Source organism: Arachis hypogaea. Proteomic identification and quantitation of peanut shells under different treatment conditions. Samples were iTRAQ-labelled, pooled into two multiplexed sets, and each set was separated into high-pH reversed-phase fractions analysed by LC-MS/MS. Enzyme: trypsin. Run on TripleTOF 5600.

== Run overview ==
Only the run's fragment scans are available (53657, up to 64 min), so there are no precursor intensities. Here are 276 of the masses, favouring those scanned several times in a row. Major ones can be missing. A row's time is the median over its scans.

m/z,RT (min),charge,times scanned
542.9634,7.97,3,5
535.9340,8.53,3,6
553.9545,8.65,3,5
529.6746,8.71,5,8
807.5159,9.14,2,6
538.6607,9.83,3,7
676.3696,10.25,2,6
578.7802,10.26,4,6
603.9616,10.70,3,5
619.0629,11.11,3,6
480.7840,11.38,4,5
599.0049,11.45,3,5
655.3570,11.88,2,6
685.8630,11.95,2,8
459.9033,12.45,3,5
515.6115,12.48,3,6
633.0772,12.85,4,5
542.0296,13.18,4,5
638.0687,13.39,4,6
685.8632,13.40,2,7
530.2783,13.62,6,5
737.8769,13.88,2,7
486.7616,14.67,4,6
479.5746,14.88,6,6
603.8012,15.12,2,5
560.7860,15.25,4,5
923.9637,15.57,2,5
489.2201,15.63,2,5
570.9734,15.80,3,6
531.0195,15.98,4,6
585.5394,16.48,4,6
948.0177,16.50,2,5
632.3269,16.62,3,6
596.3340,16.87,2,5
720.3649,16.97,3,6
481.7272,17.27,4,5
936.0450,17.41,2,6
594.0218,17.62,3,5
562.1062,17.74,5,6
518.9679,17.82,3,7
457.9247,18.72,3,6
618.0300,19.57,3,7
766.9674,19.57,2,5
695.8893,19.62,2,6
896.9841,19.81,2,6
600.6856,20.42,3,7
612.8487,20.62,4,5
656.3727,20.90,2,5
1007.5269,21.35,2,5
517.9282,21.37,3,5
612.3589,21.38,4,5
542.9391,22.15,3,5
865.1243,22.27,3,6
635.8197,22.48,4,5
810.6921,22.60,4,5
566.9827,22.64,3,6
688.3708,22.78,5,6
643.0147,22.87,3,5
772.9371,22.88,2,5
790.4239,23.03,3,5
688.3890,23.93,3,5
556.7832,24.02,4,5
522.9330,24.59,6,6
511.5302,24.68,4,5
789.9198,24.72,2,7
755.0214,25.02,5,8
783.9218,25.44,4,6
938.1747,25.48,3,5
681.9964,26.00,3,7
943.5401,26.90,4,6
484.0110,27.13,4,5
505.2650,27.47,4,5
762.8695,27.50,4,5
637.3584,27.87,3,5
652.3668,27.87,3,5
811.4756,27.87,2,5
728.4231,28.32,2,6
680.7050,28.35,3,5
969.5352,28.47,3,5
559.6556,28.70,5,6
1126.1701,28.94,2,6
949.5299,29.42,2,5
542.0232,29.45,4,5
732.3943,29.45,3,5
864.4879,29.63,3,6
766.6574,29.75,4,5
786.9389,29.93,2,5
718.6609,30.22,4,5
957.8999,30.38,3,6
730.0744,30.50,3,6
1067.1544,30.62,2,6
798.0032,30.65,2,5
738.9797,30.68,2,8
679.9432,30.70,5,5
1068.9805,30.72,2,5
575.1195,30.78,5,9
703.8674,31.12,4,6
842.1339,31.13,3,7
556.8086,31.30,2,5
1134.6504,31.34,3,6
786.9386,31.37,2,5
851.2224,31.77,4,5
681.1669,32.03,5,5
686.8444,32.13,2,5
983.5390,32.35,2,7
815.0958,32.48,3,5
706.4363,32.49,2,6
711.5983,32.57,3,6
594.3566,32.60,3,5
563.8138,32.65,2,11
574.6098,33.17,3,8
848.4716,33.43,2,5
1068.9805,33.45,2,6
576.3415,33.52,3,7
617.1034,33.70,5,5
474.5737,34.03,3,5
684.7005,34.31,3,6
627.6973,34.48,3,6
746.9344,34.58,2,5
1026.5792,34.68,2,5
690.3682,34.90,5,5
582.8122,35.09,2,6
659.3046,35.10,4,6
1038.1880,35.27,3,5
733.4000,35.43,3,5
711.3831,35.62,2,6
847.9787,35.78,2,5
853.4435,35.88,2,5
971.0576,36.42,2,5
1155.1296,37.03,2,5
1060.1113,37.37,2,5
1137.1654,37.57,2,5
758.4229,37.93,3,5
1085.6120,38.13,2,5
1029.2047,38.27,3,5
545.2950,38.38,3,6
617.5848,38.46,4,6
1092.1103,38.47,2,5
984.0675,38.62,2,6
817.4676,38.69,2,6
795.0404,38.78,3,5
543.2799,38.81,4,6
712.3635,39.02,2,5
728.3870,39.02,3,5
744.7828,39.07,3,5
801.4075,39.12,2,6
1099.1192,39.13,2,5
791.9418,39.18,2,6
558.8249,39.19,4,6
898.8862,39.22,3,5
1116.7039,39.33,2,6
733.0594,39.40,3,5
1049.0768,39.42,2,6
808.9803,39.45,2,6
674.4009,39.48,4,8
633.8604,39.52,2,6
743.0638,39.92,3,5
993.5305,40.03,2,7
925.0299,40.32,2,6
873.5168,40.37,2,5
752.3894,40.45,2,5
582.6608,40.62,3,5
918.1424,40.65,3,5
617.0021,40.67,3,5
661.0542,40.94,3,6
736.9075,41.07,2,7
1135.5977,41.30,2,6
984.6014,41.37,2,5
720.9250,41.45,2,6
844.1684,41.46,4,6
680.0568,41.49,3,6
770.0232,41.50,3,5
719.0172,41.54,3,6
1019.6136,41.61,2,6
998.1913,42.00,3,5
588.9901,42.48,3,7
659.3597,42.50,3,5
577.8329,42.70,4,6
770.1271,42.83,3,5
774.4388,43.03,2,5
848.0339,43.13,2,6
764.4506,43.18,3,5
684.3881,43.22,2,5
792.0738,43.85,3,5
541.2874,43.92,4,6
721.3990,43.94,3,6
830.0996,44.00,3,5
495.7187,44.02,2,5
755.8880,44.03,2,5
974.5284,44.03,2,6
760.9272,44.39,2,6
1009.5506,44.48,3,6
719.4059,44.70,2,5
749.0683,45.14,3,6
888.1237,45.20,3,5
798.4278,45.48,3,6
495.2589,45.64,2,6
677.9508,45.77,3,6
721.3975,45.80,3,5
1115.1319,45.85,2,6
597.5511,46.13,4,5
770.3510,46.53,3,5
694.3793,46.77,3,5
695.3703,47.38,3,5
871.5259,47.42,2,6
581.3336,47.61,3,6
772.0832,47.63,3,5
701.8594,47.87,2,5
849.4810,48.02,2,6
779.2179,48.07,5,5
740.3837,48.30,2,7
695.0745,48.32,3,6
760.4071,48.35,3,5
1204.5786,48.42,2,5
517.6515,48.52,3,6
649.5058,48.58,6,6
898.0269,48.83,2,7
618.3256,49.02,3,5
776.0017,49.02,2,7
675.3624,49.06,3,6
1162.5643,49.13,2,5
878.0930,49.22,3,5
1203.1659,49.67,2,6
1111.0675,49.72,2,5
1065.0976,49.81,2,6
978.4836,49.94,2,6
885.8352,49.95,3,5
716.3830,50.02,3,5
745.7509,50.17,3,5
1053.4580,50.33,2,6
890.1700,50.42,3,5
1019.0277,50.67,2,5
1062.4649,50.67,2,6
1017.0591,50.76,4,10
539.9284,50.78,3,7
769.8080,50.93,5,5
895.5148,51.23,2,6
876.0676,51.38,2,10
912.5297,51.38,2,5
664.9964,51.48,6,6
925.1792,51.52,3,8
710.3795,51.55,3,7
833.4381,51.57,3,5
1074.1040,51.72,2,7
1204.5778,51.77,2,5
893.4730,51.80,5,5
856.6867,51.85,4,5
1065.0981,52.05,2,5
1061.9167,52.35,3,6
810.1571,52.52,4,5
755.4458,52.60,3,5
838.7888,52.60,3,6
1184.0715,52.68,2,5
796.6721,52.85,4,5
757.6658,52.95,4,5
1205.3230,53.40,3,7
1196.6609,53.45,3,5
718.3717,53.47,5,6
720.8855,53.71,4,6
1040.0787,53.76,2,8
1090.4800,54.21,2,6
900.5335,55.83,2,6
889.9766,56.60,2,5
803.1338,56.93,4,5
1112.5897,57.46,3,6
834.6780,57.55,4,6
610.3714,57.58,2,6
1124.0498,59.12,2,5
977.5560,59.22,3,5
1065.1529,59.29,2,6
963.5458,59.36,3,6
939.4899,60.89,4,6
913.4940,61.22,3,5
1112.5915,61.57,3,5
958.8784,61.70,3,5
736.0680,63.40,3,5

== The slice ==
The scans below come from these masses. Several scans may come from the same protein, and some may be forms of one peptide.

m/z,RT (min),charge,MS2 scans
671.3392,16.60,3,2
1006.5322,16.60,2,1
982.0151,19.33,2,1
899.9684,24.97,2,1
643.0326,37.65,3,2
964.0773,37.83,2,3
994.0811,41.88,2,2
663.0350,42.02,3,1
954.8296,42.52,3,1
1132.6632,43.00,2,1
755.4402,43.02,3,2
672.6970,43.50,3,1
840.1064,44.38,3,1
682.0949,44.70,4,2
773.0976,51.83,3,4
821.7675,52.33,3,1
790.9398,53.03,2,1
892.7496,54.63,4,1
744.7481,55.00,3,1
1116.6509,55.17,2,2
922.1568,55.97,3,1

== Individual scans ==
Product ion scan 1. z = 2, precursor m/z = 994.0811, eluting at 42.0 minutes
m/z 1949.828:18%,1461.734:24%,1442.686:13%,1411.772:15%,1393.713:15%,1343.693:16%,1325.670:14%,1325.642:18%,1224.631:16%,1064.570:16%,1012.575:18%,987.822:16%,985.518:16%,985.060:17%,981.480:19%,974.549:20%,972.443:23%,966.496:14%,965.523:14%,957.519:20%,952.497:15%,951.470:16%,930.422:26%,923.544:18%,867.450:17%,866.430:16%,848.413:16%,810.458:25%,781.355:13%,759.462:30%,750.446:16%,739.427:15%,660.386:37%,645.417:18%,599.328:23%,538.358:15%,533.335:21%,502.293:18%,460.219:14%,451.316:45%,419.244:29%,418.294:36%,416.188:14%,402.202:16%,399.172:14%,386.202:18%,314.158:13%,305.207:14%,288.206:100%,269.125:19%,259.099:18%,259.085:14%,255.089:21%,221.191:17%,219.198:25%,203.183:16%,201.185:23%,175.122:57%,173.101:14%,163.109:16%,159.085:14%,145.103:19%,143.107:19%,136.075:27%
Peptide: [iTRAQ8plex]-LGTYALIGLPSSYATR
Estimated probability: 90%
From: 3-isopropylmalate dehydratase (DS421_19g637470, A0A6B9V4X4)
Peak assignments:
y1 175.122
b1 418.294
immonium Y 136.075
b5 810.458
b6 923.544
prec-H2O^2+ 985.060
y10 1064.570
b4 739.427
y13 1411.772

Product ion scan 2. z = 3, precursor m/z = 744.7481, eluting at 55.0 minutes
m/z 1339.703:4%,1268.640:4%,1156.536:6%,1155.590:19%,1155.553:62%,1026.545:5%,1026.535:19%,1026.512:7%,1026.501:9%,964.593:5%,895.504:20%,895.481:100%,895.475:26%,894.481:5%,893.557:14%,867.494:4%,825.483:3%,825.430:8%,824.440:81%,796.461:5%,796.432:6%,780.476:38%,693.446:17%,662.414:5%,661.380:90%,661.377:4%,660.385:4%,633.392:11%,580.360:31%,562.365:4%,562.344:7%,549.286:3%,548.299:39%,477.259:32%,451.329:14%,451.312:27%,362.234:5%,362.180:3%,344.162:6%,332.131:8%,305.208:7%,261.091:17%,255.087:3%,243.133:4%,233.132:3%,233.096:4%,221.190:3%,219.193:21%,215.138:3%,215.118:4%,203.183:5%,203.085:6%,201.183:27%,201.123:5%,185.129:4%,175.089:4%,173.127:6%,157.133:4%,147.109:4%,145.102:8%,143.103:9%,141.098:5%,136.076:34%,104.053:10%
Peptide: [iTRAQ8plex]-GDALYAMELALSLEK[iTRAQ8plex]
Estimated probability: 99%
From: Ferritin (Ahy_B10g102490, A0A444X217)
Peak assignments:
b6 895.481
b4 661.380
b5 824.440
b8 1155.553
b3 548.299
y4 780.476
immonium Y 136.076
b2 477.259
y2 580.360
y1 451.312
y3 693.446
internal ME 261.091
y5 893.557
immonium M 104.053
y2-H2O 562.344
b7 1026.512
internal AM 203.085
internal LS-CO 173.127
b1 362.234
y6 964.593
internal LS 201.123
y9-H2O^2+ 660.385
internal AL 185.129
internal AM-CO 175.089
internal EL 243.133
internal ME-CO 233.096
internal AL-CO 157.133
b10 1339.703
b9 1268.640
internal EL-CO 215.138

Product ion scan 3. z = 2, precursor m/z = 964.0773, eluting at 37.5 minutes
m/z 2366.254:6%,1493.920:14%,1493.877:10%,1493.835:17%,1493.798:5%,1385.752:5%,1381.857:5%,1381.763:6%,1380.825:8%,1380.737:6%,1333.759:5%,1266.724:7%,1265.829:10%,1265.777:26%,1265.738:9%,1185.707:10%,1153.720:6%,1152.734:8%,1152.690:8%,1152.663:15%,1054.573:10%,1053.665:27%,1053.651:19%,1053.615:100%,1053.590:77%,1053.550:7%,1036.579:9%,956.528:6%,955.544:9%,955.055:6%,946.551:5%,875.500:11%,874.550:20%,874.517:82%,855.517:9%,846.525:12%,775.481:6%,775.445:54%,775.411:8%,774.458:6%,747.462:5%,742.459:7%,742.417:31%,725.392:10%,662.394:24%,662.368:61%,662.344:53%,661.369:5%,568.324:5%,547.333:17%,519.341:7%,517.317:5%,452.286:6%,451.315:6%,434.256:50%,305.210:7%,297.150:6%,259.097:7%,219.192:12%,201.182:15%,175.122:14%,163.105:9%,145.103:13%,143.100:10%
Peptide: [iTRAQ8plex]-ELDLVPTLPQASLAR
Estimated probability: 99%
From: Ferritin (Ahy_B10g102490, A0A444X217)
Peak assignments:
y10 1053.615
b5 874.517
b3 662.368
b4 775.445
b1 434.256
y7 742.417
y12 1265.777
b2 547.333
y11 1152.663
y1 175.122
a5 846.525
y14 1493.877
b8 1185.707
y7-NH3 725.392
y10-NH3 1036.579
y8 855.517
prec-NH3^2+ 955.544
a2 519.341
prec-H2O^2+ 955.055
a4 747.462
y11-NH3^2+ 568.324
y5 517.317

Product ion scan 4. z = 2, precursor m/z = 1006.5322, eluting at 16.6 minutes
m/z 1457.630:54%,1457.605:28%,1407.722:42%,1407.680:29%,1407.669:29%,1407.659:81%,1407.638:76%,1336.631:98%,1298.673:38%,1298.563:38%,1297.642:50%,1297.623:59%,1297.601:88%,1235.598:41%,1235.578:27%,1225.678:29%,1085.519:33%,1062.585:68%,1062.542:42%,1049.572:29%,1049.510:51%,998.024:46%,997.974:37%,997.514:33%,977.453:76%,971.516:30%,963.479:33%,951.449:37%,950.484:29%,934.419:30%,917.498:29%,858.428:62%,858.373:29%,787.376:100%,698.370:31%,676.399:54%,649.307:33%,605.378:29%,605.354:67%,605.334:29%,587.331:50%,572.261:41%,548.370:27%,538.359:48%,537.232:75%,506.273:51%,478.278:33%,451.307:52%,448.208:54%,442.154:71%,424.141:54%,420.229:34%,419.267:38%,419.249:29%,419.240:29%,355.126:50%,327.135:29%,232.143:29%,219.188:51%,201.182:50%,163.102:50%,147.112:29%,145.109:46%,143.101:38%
Peptide: [iTRAQ8plex]-NSVATGEVYPLESEGR
Estimated probability: 99%
From: 3-isopropylmalate dehydratase (DS421_19g637470, A0A6B9V4X4)
Peak assignments:
y12 1336.631
b8 1062.585
b3 605.354
y4 448.208
b4 676.399
y9 1049.510
prec-H2O^2+ 13C 998.024
y11 1235.598
prec-H2O^2+ 997.514
y2 232.143
b1 419.249
y13 1407.680

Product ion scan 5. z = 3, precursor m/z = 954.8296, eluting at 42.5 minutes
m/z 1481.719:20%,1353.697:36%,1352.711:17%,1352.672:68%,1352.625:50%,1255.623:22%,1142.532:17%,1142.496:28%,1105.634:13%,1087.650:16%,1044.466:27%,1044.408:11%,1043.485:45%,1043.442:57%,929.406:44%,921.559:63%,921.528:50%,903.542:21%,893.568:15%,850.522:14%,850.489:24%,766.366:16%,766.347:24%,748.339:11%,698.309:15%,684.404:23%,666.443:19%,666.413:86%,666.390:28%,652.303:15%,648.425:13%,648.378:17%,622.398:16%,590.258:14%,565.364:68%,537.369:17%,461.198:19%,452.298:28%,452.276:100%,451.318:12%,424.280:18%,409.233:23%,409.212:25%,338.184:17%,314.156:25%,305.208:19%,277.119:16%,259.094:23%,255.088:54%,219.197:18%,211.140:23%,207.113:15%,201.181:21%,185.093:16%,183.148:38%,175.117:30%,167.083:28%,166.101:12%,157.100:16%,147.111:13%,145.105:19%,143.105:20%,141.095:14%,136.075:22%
Peptide: [iTRAQ8plex]-FITPSAPSFEEPLVNYNQDAYR
Estimated probability: 99%
From: Eukaryotic translation initiation factor 3 subunit L (Ahy_A10g048141, A0A444X6U8)
Peak assignments:
b1 452.276
b3 666.413
y11 1352.672
b2 565.364
y8 1043.442
b6 921.528
y7 929.406
y1 175.117
y3 409.212
b5 850.489
y6 766.347
internal EE 259.094
immonium Y 136.075
y10 1255.623
y12 1481.719
internal PSFE 461.198
a1 424.280
a2 537.369
y2 338.184
y9 1142.532
internal FE 277.119
internal PS 185.093
y5 652.303
b8 1105.634
y6-H2O 748.339

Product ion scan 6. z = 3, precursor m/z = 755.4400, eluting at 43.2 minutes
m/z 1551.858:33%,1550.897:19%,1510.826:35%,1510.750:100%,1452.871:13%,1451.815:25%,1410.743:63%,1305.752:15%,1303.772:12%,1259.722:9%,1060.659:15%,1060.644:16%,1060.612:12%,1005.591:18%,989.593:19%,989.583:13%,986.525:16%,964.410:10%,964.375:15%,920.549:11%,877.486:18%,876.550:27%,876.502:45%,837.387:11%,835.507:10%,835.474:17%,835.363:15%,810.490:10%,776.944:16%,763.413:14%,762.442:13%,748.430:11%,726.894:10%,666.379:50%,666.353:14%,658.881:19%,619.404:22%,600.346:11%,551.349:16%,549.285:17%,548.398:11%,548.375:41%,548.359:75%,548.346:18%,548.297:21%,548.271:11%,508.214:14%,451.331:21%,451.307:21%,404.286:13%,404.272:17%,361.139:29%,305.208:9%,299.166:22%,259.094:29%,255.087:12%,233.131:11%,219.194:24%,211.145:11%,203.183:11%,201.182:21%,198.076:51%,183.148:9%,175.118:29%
Peptide: [iTRAQ8plex]-FVDPLLAAQGLSEAPK[iTRAQ8plex]
Estimated probability: 99%
From: a variant or close relative of cytokinin dehydrogenase (Ahy_A01g001621, A0A445ENX5)
Peak assignments:
b3 666.379
b5 876.502
y2 548.375
y3 619.404
b6 989.593
y7 1005.591
y5 835.474
b7 1060.644
b2 551.349
b9 1259.722

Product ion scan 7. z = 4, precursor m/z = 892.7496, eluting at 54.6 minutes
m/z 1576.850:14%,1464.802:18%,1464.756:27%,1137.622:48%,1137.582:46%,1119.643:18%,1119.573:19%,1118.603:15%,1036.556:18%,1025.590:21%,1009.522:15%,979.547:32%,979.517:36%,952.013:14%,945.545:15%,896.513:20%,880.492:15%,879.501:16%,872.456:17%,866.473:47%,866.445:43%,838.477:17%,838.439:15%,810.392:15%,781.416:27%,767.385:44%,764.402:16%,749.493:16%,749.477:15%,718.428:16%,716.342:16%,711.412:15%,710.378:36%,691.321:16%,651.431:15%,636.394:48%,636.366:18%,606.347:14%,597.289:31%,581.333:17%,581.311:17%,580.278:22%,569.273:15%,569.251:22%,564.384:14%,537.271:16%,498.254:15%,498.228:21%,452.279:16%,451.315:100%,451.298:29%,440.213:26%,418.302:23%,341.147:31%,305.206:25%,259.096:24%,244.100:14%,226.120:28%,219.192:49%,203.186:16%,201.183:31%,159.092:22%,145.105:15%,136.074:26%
Peptide: [iTRAQ8plex]-FEEGVIGTPQLTDSLVIPENVEFLGQK[iTRAQ8plex]
Estimated probability: 99%
From: Plastid lipid-associated protein/fibrillin conserved domain-containing protein (Ahy_A04g021162, A0A445DJV5)
Peak assignments:
y1 451.315
b8 1137.622
y3 636.394
b4 767.385
b5 866.445
b3 710.378
b6 979.547
internal PEN 341.147
internal PENV 440.213
internal PENVE 569.251
y6 1025.590
y10 1464.802
b7 1036.556
b2 581.333
b1 452.279
y4 749.477
b12 1576.850

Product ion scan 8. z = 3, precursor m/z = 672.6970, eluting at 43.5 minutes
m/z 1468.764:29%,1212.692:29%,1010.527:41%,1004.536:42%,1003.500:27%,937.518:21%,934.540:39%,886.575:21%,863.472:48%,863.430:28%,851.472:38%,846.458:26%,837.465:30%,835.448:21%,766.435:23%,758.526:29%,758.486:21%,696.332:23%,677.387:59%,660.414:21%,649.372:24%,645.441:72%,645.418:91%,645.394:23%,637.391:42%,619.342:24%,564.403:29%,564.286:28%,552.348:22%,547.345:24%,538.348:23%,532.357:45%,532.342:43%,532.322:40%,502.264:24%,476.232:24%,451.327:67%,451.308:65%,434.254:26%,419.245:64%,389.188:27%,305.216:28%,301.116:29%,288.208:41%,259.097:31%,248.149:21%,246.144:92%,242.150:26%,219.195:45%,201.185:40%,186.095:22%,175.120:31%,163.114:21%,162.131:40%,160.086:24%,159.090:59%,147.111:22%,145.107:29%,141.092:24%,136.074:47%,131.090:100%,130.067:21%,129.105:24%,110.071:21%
Peptide: [iTRAQ8plex]-DSGLWFAPAEWK[iTRAQ8plex] as its M+1 isotope
Estimated probability: 99%
From: glucan endo-1,3-beta-D-glucosidase (Ahy_A10g047304, A0A445B271)
Peak assignments:
y1 451.327
y4^2+ 419.245
immonium W 159.090
b4 677.387
b5 863.472
y2 637.391
b6 1010.527
y5 934.540
y4 837.465
whole tag 305.216
b3 564.286
y3 766.435

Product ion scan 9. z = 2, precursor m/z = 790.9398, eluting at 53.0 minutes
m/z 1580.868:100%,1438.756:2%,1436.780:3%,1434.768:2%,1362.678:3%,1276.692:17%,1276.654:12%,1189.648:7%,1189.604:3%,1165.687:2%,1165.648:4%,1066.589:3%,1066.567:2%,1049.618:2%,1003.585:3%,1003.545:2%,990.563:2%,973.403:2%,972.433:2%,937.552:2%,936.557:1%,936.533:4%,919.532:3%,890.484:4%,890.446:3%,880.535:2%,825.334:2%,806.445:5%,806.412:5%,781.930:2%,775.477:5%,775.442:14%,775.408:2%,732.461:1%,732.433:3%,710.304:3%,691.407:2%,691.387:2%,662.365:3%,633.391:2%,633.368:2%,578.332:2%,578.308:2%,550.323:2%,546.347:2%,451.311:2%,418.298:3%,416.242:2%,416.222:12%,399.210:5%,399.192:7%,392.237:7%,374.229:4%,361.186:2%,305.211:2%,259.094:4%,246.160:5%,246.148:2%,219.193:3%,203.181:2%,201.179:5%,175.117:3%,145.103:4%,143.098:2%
Peptide: [iTRAQ8plex]-SWLDLFVPGSR
Estimated probability: 90%
Also possible: [iTRAQ8plex]-SWLDIFVPGSR (confidence 10%)
From: cytokinin dehydrogenase (Ahy_A01g001621, A0A445ENX5)
Peak assignments for the first candidate:
prec 1580.868
y7 775.442
y4 416.222
y10 1189.648
y4-NH3 399.192
b4 806.445
y8 890.484
b7 1165.648
y6 662.365
b6 1066.589
y1 175.117
b5 919.532
y9 1003.545
b2 578.332
whole tag 305.211
prec-H2O^2+ 781.930
b3 691.407
a2 550.323

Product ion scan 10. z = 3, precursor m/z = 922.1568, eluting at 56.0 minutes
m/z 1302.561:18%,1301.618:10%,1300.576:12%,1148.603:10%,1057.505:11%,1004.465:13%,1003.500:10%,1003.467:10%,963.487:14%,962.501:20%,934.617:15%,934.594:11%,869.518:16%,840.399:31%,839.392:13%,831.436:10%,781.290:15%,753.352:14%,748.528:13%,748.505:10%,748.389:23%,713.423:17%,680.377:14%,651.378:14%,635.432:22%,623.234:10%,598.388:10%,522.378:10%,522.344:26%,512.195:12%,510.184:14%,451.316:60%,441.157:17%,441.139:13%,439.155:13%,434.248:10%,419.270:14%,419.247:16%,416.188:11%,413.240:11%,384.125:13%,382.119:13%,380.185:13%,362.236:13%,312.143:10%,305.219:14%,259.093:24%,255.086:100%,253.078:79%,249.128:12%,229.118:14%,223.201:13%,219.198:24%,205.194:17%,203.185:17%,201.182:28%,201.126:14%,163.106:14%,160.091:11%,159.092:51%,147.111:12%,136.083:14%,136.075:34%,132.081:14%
Peptide: [iTRAQ8plex]-FADDSYLDSYISTIGVDFK[iTRAQ8plex]
Estimated probability: 45%
Also possible: [iTRAQ8plex]-FADDSYIDSYISTIGVDFK[iTRAQ8plex] (confidence 45%)
From: Uncharacterized protein (Ahy_A01g002959, A0A445ERW6)
Peak assignments for the first candidate:
y1 451.316
immonium Y 136.075
b5 840.399
y3 713.423
y5 869.518
b9-H2O 1300.576
b6 1003.467
y2 598.388

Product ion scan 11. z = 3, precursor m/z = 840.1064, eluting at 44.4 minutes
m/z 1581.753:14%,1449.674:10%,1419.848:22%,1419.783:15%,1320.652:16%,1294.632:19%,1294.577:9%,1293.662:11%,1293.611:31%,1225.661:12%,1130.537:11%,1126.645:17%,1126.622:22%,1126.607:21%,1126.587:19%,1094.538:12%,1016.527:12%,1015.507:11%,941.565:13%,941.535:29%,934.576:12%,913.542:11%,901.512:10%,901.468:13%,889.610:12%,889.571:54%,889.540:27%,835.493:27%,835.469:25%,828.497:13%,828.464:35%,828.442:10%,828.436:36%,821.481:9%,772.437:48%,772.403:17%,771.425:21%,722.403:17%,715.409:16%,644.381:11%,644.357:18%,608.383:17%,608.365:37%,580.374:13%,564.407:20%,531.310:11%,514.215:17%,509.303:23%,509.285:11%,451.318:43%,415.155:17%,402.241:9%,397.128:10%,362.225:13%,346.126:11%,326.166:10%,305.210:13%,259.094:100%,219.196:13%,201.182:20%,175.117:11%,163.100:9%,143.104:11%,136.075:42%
Peptide: [iTRAQ8plex]-GFVYGLQGVYDNEGALENIR
Estimated probability: 99%
From: glucan endo-1,3-beta-D-glucosidase (Ahy_A10g047304, A0A445B271)
Peak assignments:
y7 772.437
immonium Y 136.075
b3 608.365
b5 828.464
y11 1293.611
b6 941.535
b2 509.303
b8 1126.622
b4 771.425
y6 715.409
b1 362.225
y8 901.468
whole tag 305.210
a3 580.374
b9 1225.661
y10 1130.537
y1 175.117
y5 644.381
y9 1015.507
a6 913.542
y13 1449.674
y3 402.241

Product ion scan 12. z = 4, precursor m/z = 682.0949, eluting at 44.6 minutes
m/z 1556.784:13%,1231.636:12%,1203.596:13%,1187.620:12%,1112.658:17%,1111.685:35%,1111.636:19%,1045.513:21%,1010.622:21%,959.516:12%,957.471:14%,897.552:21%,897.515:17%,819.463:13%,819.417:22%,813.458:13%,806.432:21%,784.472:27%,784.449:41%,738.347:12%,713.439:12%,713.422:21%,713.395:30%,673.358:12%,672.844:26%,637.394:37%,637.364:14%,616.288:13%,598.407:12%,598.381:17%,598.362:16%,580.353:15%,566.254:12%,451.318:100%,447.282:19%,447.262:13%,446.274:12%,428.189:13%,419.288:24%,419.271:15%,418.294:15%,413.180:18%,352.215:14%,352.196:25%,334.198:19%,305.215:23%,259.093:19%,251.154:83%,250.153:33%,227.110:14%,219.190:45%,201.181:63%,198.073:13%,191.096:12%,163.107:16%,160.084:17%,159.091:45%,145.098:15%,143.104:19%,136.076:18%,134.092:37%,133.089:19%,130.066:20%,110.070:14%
Peptide: [iTRAQ8plex]-TFEHPEWLPDGWNVDFK[iTRAQ8plex]
Estimated probability: 99%
From: MBD domain-containing protein (Ahy_A05g024608, A0A445D642)
Peak assignments:
y1 451.318
immonium W 159.091
b8^2+ 672.844
b4 819.417
y3 713.422
b6 1045.513
internal PEW 413.180
y2 598.381
b13^2+ 957.471
immonium H 110.070
b10 1556.784
internal PEWLPD 738.347

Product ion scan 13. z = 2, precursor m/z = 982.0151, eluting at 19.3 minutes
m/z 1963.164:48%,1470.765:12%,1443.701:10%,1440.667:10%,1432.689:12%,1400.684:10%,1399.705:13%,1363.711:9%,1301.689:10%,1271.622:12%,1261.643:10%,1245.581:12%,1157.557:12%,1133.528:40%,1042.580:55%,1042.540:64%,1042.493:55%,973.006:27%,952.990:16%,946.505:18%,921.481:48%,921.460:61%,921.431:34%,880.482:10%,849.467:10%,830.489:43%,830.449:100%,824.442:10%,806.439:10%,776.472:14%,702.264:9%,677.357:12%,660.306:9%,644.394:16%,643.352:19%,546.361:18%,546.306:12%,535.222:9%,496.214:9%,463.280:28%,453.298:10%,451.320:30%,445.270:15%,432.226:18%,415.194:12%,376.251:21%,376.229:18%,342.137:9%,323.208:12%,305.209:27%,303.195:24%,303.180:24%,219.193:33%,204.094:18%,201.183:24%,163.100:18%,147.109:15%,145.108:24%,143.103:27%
Peptide: [iTRAQ8plex]-ASTQNDPDWLVEQR
Estimated probability: 99%
From: Lysosomal Pro-X carboxypeptidase (Ahy_A01g003312, A0A445ESM2)
Peak assignments:
y6 830.449
y8 1042.540
b6 921.460
b8 1133.528
b2 463.280
prec-H2O^2+ 973.006
y2 303.180
b1 376.251
y3 432.226
b2-H2O 445.270
y3-NH3 415.194
y9 1157.557
y10 1271.622
b10 1432.689
b5 806.439

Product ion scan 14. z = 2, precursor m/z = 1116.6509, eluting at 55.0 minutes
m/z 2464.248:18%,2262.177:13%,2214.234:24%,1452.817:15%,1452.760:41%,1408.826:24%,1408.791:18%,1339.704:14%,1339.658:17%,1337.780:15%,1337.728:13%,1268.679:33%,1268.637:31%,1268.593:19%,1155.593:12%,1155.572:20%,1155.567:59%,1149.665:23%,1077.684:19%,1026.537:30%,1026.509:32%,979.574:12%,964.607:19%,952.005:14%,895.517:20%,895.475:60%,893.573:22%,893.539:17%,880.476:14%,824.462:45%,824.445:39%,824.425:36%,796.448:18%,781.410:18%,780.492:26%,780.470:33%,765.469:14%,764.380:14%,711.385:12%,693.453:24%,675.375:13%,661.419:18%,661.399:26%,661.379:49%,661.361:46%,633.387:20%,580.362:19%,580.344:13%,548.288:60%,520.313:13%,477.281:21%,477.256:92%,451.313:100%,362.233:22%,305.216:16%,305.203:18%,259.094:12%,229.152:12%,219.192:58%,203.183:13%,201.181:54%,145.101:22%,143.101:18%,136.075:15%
The same neutral mass as scan 2, at another charge and at about the same time. The peaks in common include that scan's b9, b10, y1, y2, y3, y4, y5 and y6.
Peptide: [iTRAQ8plex]-GDALYAMELALSLEK[iTRAQ8plex]
Estimated probability: 99%
From: Ferritin (Ahy_B10g102490, A0A444X217)
Peak assignments:
y1 451.313
b2 477.256
b3 548.288
b6 895.475
b8 1155.567
b4 661.379
b11 1452.760
b5 824.445
y4 780.470
b9 1268.637
b7 1026.537
y3 693.453
y5 893.573
b1 362.233
a4 633.387
y2 580.362
y7 1077.684
y6 964.607
y10 1408.791
a5 796.448
immonium Y 136.075
y9 1337.780
b10 1339.704
a3 520.313

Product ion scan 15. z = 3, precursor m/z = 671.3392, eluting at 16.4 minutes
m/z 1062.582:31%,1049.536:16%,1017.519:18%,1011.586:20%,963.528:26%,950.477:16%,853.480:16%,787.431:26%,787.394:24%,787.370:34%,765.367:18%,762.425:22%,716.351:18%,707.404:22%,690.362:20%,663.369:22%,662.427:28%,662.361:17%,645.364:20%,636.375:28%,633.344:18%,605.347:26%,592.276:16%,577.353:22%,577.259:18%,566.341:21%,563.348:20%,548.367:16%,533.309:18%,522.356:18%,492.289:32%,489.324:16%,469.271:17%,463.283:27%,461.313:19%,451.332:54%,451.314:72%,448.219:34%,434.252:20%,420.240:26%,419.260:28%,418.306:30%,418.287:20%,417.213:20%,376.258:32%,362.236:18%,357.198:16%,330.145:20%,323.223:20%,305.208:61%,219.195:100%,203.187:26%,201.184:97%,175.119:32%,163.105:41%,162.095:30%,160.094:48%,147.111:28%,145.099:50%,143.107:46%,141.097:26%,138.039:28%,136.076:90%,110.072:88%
Same neutral mass as scan 4, in a different charge state and at about the same time. Recurring here: that scan's b1, b3, b8 and y4.
Peptide: [iTRAQ8plex]-NSVATGEVYPLESEGR
Estimated probability: 99%
From: 3-isopropylmalate dehydratase (DS421_19g637470, A0A6B9V4X4)
Peak assignments:
immonium Y 136.076
y4 448.219
y1 175.119
b8 1062.582
b1 419.260
b3 605.347
b7 963.528
y7 787.394
a3 577.353
y5 577.259
y8 950.477
y9 1049.536

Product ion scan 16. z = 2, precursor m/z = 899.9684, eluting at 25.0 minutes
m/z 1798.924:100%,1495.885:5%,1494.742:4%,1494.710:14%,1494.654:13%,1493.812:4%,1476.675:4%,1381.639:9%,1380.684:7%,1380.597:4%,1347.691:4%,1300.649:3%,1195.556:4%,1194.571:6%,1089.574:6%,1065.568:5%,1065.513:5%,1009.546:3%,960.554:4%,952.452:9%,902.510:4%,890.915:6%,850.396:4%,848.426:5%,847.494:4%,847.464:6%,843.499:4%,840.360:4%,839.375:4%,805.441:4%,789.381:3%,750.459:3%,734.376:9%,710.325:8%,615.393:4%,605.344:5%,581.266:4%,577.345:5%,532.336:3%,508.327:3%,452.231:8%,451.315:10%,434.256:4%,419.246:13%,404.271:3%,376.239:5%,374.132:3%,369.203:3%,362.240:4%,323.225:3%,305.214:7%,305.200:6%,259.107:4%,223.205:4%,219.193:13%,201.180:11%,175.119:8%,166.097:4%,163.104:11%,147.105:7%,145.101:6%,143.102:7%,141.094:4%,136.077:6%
Peptide: [iTRAQ8plex]-NWELIEEENYR
Estimated probability: 99%
From: Histone-lysine N-methyltransferase (Ahy_A06g027799, A0A445CPS1)
Peak assignments:
y7 952.452
b3 734.376
y1 175.119
y3 452.231
whole tag 305.214
y9 1194.571
b4 847.464
b6 1089.574
immonium Y 136.077
b2 605.344
a2 577.345
y8 1065.513
b5 960.554
y4 581.266
b8 1347.691

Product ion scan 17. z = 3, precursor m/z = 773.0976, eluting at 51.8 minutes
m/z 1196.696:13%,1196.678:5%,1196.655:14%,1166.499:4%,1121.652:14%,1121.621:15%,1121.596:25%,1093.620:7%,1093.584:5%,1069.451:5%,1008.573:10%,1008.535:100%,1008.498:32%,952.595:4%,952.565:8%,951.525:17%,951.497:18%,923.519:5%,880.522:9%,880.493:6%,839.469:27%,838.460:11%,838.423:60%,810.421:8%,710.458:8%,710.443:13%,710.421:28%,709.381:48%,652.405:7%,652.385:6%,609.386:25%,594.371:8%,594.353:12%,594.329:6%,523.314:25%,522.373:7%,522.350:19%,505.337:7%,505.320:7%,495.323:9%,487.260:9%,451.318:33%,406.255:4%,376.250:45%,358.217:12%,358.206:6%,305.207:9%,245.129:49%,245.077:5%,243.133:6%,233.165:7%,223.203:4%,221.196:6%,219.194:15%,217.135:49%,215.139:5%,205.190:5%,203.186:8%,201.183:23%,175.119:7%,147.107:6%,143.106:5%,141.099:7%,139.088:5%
Peptide: [iTRAQ8plex]-AFADELGIPFLETSAK[iTRAQ8plex]
Estimated probability: 99%
From: a variant or close relative of Uncharacterized protein (Ahy_A01g002959, A0A445ERW6)
Peak assignments:
b7 1008.535
b5 838.423
internal PF-CO 217.135
internal PF 245.129
b4 709.381
b1 376.250
y1 451.318
y5 839.469
b2 523.314
y3 609.386
y2 522.350
b6 951.497
b8 1121.621
y4 710.443
b3 594.353
a2 495.323
y6 952.565
a8 1093.620
y2-NH3 505.337
internal EL 243.133
a6 923.519
internal DE 245.077
y8 1196.678
internal EL-CO 215.139

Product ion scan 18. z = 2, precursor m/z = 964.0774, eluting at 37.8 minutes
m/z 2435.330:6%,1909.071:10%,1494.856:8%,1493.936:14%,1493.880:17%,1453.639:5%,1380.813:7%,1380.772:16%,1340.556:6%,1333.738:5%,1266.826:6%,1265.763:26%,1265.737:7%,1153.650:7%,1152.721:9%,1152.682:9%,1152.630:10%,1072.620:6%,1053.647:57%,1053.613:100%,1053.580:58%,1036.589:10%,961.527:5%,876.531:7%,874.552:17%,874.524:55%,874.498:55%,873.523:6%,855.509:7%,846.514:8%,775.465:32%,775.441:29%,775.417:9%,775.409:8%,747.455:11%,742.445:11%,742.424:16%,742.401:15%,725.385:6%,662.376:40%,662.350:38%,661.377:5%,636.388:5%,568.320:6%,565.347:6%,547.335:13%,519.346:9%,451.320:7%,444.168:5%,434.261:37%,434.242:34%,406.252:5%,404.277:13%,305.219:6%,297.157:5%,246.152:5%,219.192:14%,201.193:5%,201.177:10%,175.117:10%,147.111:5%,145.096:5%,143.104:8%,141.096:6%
Same precursor as scan 3 and at about the same time. Shared peaks include that scan's b5, y1, y7, y8, y10, y11, y12 and y14.
Peptide: [iTRAQ8plex]-ELDLVPTLPQASLAR
Estimated probability: 99%
From: Ferritin (Ahy_B10g102490, A0A444X217)
Peak assignments:
y10 1053.613
b5 874.524
b3 662.376
b1 434.261
b4 775.441
y12 1265.763
y14 1493.880
y13 1380.772
y7 742.424
b2 547.335
y14^2+ 747.455
y1 175.117
y10-NH3 1036.589
y11 1152.682
a2 519.346
y8 855.509
y11-NH3^2+ 568.320
y7-NH3 725.385
b7 1072.620
internal PQA 297.157
a1 406.252
y2 246.152

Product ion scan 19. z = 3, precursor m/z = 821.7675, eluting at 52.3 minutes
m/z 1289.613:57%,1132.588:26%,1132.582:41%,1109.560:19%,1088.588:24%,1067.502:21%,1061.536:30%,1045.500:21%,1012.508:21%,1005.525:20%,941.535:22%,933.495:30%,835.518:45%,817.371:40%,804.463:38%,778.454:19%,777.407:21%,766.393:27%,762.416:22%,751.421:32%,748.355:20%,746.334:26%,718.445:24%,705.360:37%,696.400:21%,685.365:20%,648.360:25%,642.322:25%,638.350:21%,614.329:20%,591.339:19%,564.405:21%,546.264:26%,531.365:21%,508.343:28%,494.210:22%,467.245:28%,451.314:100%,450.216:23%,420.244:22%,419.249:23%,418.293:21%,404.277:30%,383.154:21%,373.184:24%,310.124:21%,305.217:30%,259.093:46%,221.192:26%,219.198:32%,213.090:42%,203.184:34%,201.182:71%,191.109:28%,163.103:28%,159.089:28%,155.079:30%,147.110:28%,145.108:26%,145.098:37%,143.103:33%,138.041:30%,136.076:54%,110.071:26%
Peptide: [iTRAQ8plex]-NATNVEQAFMAM[Oxidation]AAEIK[iTRAQ8plex]
Estimated probability: 60%
Also possible: [iTRAQ8plex]-NATNVEQAFM[Oxidation]AMAAEIK[iTRAQ8plex] (confidence 35%)
From: Uncharacterized protein (Ahy_A01g002959, A0A445ERW6)
Peak assignments for the first candidate:
y1 451.314
y5 835.518
b5 804.463
b6 933.495
b7 1061.536
b8 1132.588
b1 419.249
y2 564.405
b3 591.339

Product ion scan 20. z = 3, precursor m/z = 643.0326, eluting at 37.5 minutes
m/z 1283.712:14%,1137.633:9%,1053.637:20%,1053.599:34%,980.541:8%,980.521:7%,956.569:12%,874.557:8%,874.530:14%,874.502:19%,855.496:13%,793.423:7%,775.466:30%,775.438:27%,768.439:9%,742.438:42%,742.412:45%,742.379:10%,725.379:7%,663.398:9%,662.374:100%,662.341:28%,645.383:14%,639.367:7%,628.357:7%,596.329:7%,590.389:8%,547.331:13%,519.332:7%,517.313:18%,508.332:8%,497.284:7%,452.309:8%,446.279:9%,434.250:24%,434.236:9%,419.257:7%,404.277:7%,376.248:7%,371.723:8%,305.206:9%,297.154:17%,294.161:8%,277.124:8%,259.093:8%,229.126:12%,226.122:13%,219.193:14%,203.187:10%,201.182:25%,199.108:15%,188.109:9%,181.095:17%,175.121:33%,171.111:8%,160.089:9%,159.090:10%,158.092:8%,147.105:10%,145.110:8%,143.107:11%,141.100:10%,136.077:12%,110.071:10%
Same neutral mass as scan 3, at another charge and at about the same time. The peaks in common include that scan's b2, b3, b4, b5, y1, y5, y7 and y10.
Peptide: [iTRAQ8plex]-ELDLVPTLPQASLAR
Estimated probability: 99%
From: Ferritin (Ahy_B10g102490, A0A444X217)
Peak assignments:
b3 662.374
y7 742.412
y10 1053.599
y1 175.121
b4 775.438
b1 434.250
y5 517.313
internal PQA 297.154
b5 874.530
b2 547.331
y8 855.496
y2-NH3 229.126
y9 956.569
y4 446.279
y1-NH3 158.092
y8-H2O^2+ 419.257

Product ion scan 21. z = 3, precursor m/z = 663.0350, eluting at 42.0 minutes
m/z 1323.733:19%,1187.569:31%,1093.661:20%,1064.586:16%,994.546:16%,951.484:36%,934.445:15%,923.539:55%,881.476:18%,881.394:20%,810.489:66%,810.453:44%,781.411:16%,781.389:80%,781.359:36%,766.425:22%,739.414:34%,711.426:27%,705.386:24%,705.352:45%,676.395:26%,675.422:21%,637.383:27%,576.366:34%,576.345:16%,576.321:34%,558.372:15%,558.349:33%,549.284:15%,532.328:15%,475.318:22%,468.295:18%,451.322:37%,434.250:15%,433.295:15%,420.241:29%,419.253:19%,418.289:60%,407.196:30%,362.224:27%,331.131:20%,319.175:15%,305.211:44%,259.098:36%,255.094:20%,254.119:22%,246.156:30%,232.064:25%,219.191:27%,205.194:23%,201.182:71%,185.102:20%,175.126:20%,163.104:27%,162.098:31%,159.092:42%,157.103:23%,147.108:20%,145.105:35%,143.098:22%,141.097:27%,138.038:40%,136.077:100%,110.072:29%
Same neutral mass as scan 1, at another charge and at about the same time. The peaks in common include scan 1's b1, b5, b6 and y10.
Peptide: [iTRAQ8plex]-LGTYALIGLPSSYATR
Estimated probability: 99%
From: 3-isopropylmalate dehydratase (DS421_19g637470, A0A6B9V4X4)
Peak assignments:
immonium Y 136.077
y7 781.389
b1 418.289
b6 923.539
whole tag 305.211
b5 810.453
y9 951.484
b3 576.366
b3-H2O 558.349
b2 475.318
b8 1093.661
y10 1064.586
y9-NH3 934.445

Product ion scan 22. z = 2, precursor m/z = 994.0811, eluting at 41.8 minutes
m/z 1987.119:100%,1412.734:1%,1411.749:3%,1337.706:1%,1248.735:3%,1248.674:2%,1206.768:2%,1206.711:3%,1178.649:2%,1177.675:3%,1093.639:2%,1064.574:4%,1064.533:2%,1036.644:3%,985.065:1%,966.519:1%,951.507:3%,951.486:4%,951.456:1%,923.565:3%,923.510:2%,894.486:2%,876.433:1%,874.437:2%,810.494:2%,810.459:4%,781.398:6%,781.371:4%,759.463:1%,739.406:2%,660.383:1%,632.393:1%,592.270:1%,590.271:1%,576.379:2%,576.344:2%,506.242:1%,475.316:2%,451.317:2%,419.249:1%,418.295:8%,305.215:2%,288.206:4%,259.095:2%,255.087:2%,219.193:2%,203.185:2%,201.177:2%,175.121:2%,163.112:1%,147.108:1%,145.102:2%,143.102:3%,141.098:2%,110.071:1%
The same precursor as scan 1 and at about the same time. Recurring here: scan 1's b1, b5, b6, y1, y10 and y13.
Peptide: [iTRAQ8plex]-LGTYALIGLPSSYATR
Estimated probability: 99%
From: 3-isopropylmalate dehydratase (DS421_19g637470, A0A6B9V4X4)
Peak assignments:
prec 1987.119
b1 418.295
y10 1064.574
y9 951.486
y7 781.371
b5 810.459
y11 1177.675
b6 923.565
b7 1036.644
y13 1411.749
y1 175.121
b2 475.316
y8 894.486
b8 1093.639
y12 1248.674
prec-H2O^2+ 985.065

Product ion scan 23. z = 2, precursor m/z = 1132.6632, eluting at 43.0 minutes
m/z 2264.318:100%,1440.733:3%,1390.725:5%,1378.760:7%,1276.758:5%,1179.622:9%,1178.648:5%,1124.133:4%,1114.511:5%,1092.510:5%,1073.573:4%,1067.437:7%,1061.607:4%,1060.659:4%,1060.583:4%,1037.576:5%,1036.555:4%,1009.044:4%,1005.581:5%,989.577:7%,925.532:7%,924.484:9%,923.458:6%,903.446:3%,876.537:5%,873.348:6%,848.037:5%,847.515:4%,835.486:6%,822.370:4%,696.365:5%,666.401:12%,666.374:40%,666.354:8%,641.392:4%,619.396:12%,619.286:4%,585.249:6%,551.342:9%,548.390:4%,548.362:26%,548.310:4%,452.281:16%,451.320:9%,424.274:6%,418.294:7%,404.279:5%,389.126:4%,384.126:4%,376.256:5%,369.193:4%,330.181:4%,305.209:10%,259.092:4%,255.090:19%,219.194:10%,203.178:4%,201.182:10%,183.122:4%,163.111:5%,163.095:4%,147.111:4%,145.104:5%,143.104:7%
Same neutral mass as scan 6, in a different charge state and at about the same time. The peaks in common include that scan's b2, b3, b6, y2, y3, y5 and y7.
Peptide: [iTRAQ8plex]-FVDPLLAAQGLSEAPK[iTRAQ8plex]
Estimated probability: 99%
From: a variant or close relative of cytokinin dehydrogenase (Ahy_A01g001621, A0A445ENX5)
Peak assignments:
b3 666.374
y2 548.362
b1 452.281
y3 619.396
whole tag 305.209
y1 451.320
b2 551.342
b6 989.577
y5 835.486
y7 1005.581
prec-NH3^2+ 1124.133

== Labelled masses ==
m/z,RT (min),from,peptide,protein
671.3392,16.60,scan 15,[iTRAQ8plex]-NSVATGEVYPLESEGR,3-isopropylmalate dehydratase (A0A6B9V4X4)
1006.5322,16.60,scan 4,[iTRAQ8plex]-NSVATGEVYPLESEGR,3-isopropylmalate dehydratase (A0A6B9V4X4)
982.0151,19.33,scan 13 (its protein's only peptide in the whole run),[iTRAQ8plex]-ASTQNDPDWLVEQR,Lysosomal Pro-X carboxypeptidase (A0A445ESM2) (rests on one peptide)
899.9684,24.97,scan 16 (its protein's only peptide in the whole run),[iTRAQ8plex]-NWELIEEENYR,Histone-lysine N-methyltransferase (A0A445CPS1) (rests on one peptide)
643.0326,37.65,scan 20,[iTRAQ8plex]-ELDLVPTLPQASLAR,Ferritin (A0A444X217)
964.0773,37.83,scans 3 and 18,[iTRAQ8plex]-ELDLVPTLPQASLAR,Ferritin (A0A444X217)
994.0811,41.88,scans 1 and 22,[iTRAQ8plex]-LGTYALIGLPSSYATR,3-isopropylmalate dehydratase (A0A6B9V4X4)
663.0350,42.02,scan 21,[iTRAQ8plex]-LGTYALIGLPSSYATR,3-isopropylmalate dehydratase (A0A6B9V4X4)
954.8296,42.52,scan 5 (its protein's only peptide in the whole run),[iTRAQ8plex]-FITPSAPSFEEPLVNYNQDAYR,Eukaryotic translation initiation factor 3 subunit L (A0A444X6U8) (rests on one peptide)
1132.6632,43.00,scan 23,[iTRAQ8plex]-FVDPLLAAQGLSEAPK[iTRAQ8plex],a variant or close relative of cytokinin dehydrogenase (A0A445ENX5)
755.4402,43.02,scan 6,[iTRAQ8plex]-FVDPLLAAQGLSEAPK[iTRAQ8plex],a variant or close relative of cytokinin dehydrogenase (A0A445ENX5)
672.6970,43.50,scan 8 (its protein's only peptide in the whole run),[iTRAQ8plex]-DSGLWFAPAEWK[iTRAQ8plex] as its M+1 isotope,"glucan endo-1,3-beta-D-glucosidase (A0A445B271) (rests on one peptide)"
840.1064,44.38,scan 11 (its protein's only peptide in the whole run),[iTRAQ8plex]-GFVYGLQGVYDNEGALENIR,"glucan endo-1,3-beta-D-glucosidase (A0A445B271) (rests on one peptide)"
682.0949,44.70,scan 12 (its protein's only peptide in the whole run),[iTRAQ8plex]-TFEHPEWLPDGWNVDFK[iTRAQ8plex],MBD domain-containing protein (A0A445D642) (rests on one peptide)
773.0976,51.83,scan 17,[iTRAQ8plex]-AFADELGIPFLETSAK[iTRAQ8plex],a variant or close relative of Uncharacterized protein (A0A445ERW6)
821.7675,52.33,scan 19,[iTRAQ8plex]-NATNVEQAFMAM[Oxidation]AAEIK[iTRAQ8plex] (site uncertain),Uncharacterized protein (A0A445ERW6)
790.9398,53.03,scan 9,[iTRAQ8plex]-SWLDLFVPGSR,cytokinin dehydrogenase (A0A445ENX5)
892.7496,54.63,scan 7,[iTRAQ8plex]-FEEGVIGTPQLTDSLVIPENVEFLGQK[iTRAQ8plex],Plastid lipid-associated protein/fibrillin conserved domain-containing protein (A0A445DJV5)
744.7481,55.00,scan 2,[iTRAQ8plex]-GDALYAMELALSLEK[iTRAQ8plex],Ferritin (A0A444X217)
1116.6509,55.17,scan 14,[iTRAQ8plex]-GDALYAMELALSLEK[iTRAQ8plex],Ferritin (A0A444X217)
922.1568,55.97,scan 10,[iTRAQ8plex]-FADDSYLDSYISTIGVDFK[iTRAQ8plex] (I or L uncertain),Uncharacterized protein (A0A445ERW6)

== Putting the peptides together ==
- Scans 1, 4, 15, 21 and 22: 2 peptides of 3-isopropylmalate dehydratase (DS421_19g637470, A0A6B9V4X4). These scans cover residues 114-129 and 182-197 of its 256 residues.
- Scans 2, 3, 14, 18 and 20: 2 peptides of Ferritin (Ahy_B10g102490, A0A444X217). These scans cover residues 74-88 and 187-201 of its 272 residues.
- Scans 6, 9 and 23: 2 peptides of cytokinin dehydrogenase (Ahy_A01g001621, A0A445ENX5) or of its close relatives.
- Scans 8 and 11: 2 peptides of glucan endo-1,3-beta-D-glucosidase (Ahy_A10g047304, A0A445B271). These scans cover residues 563-574 and 621-640 of its 1002 residues.
- Scans 10, 17 and 19: 3 peptides of Uncharacterized protein (Ahy_A01g002959, A0A445ERW6) or of its close relatives.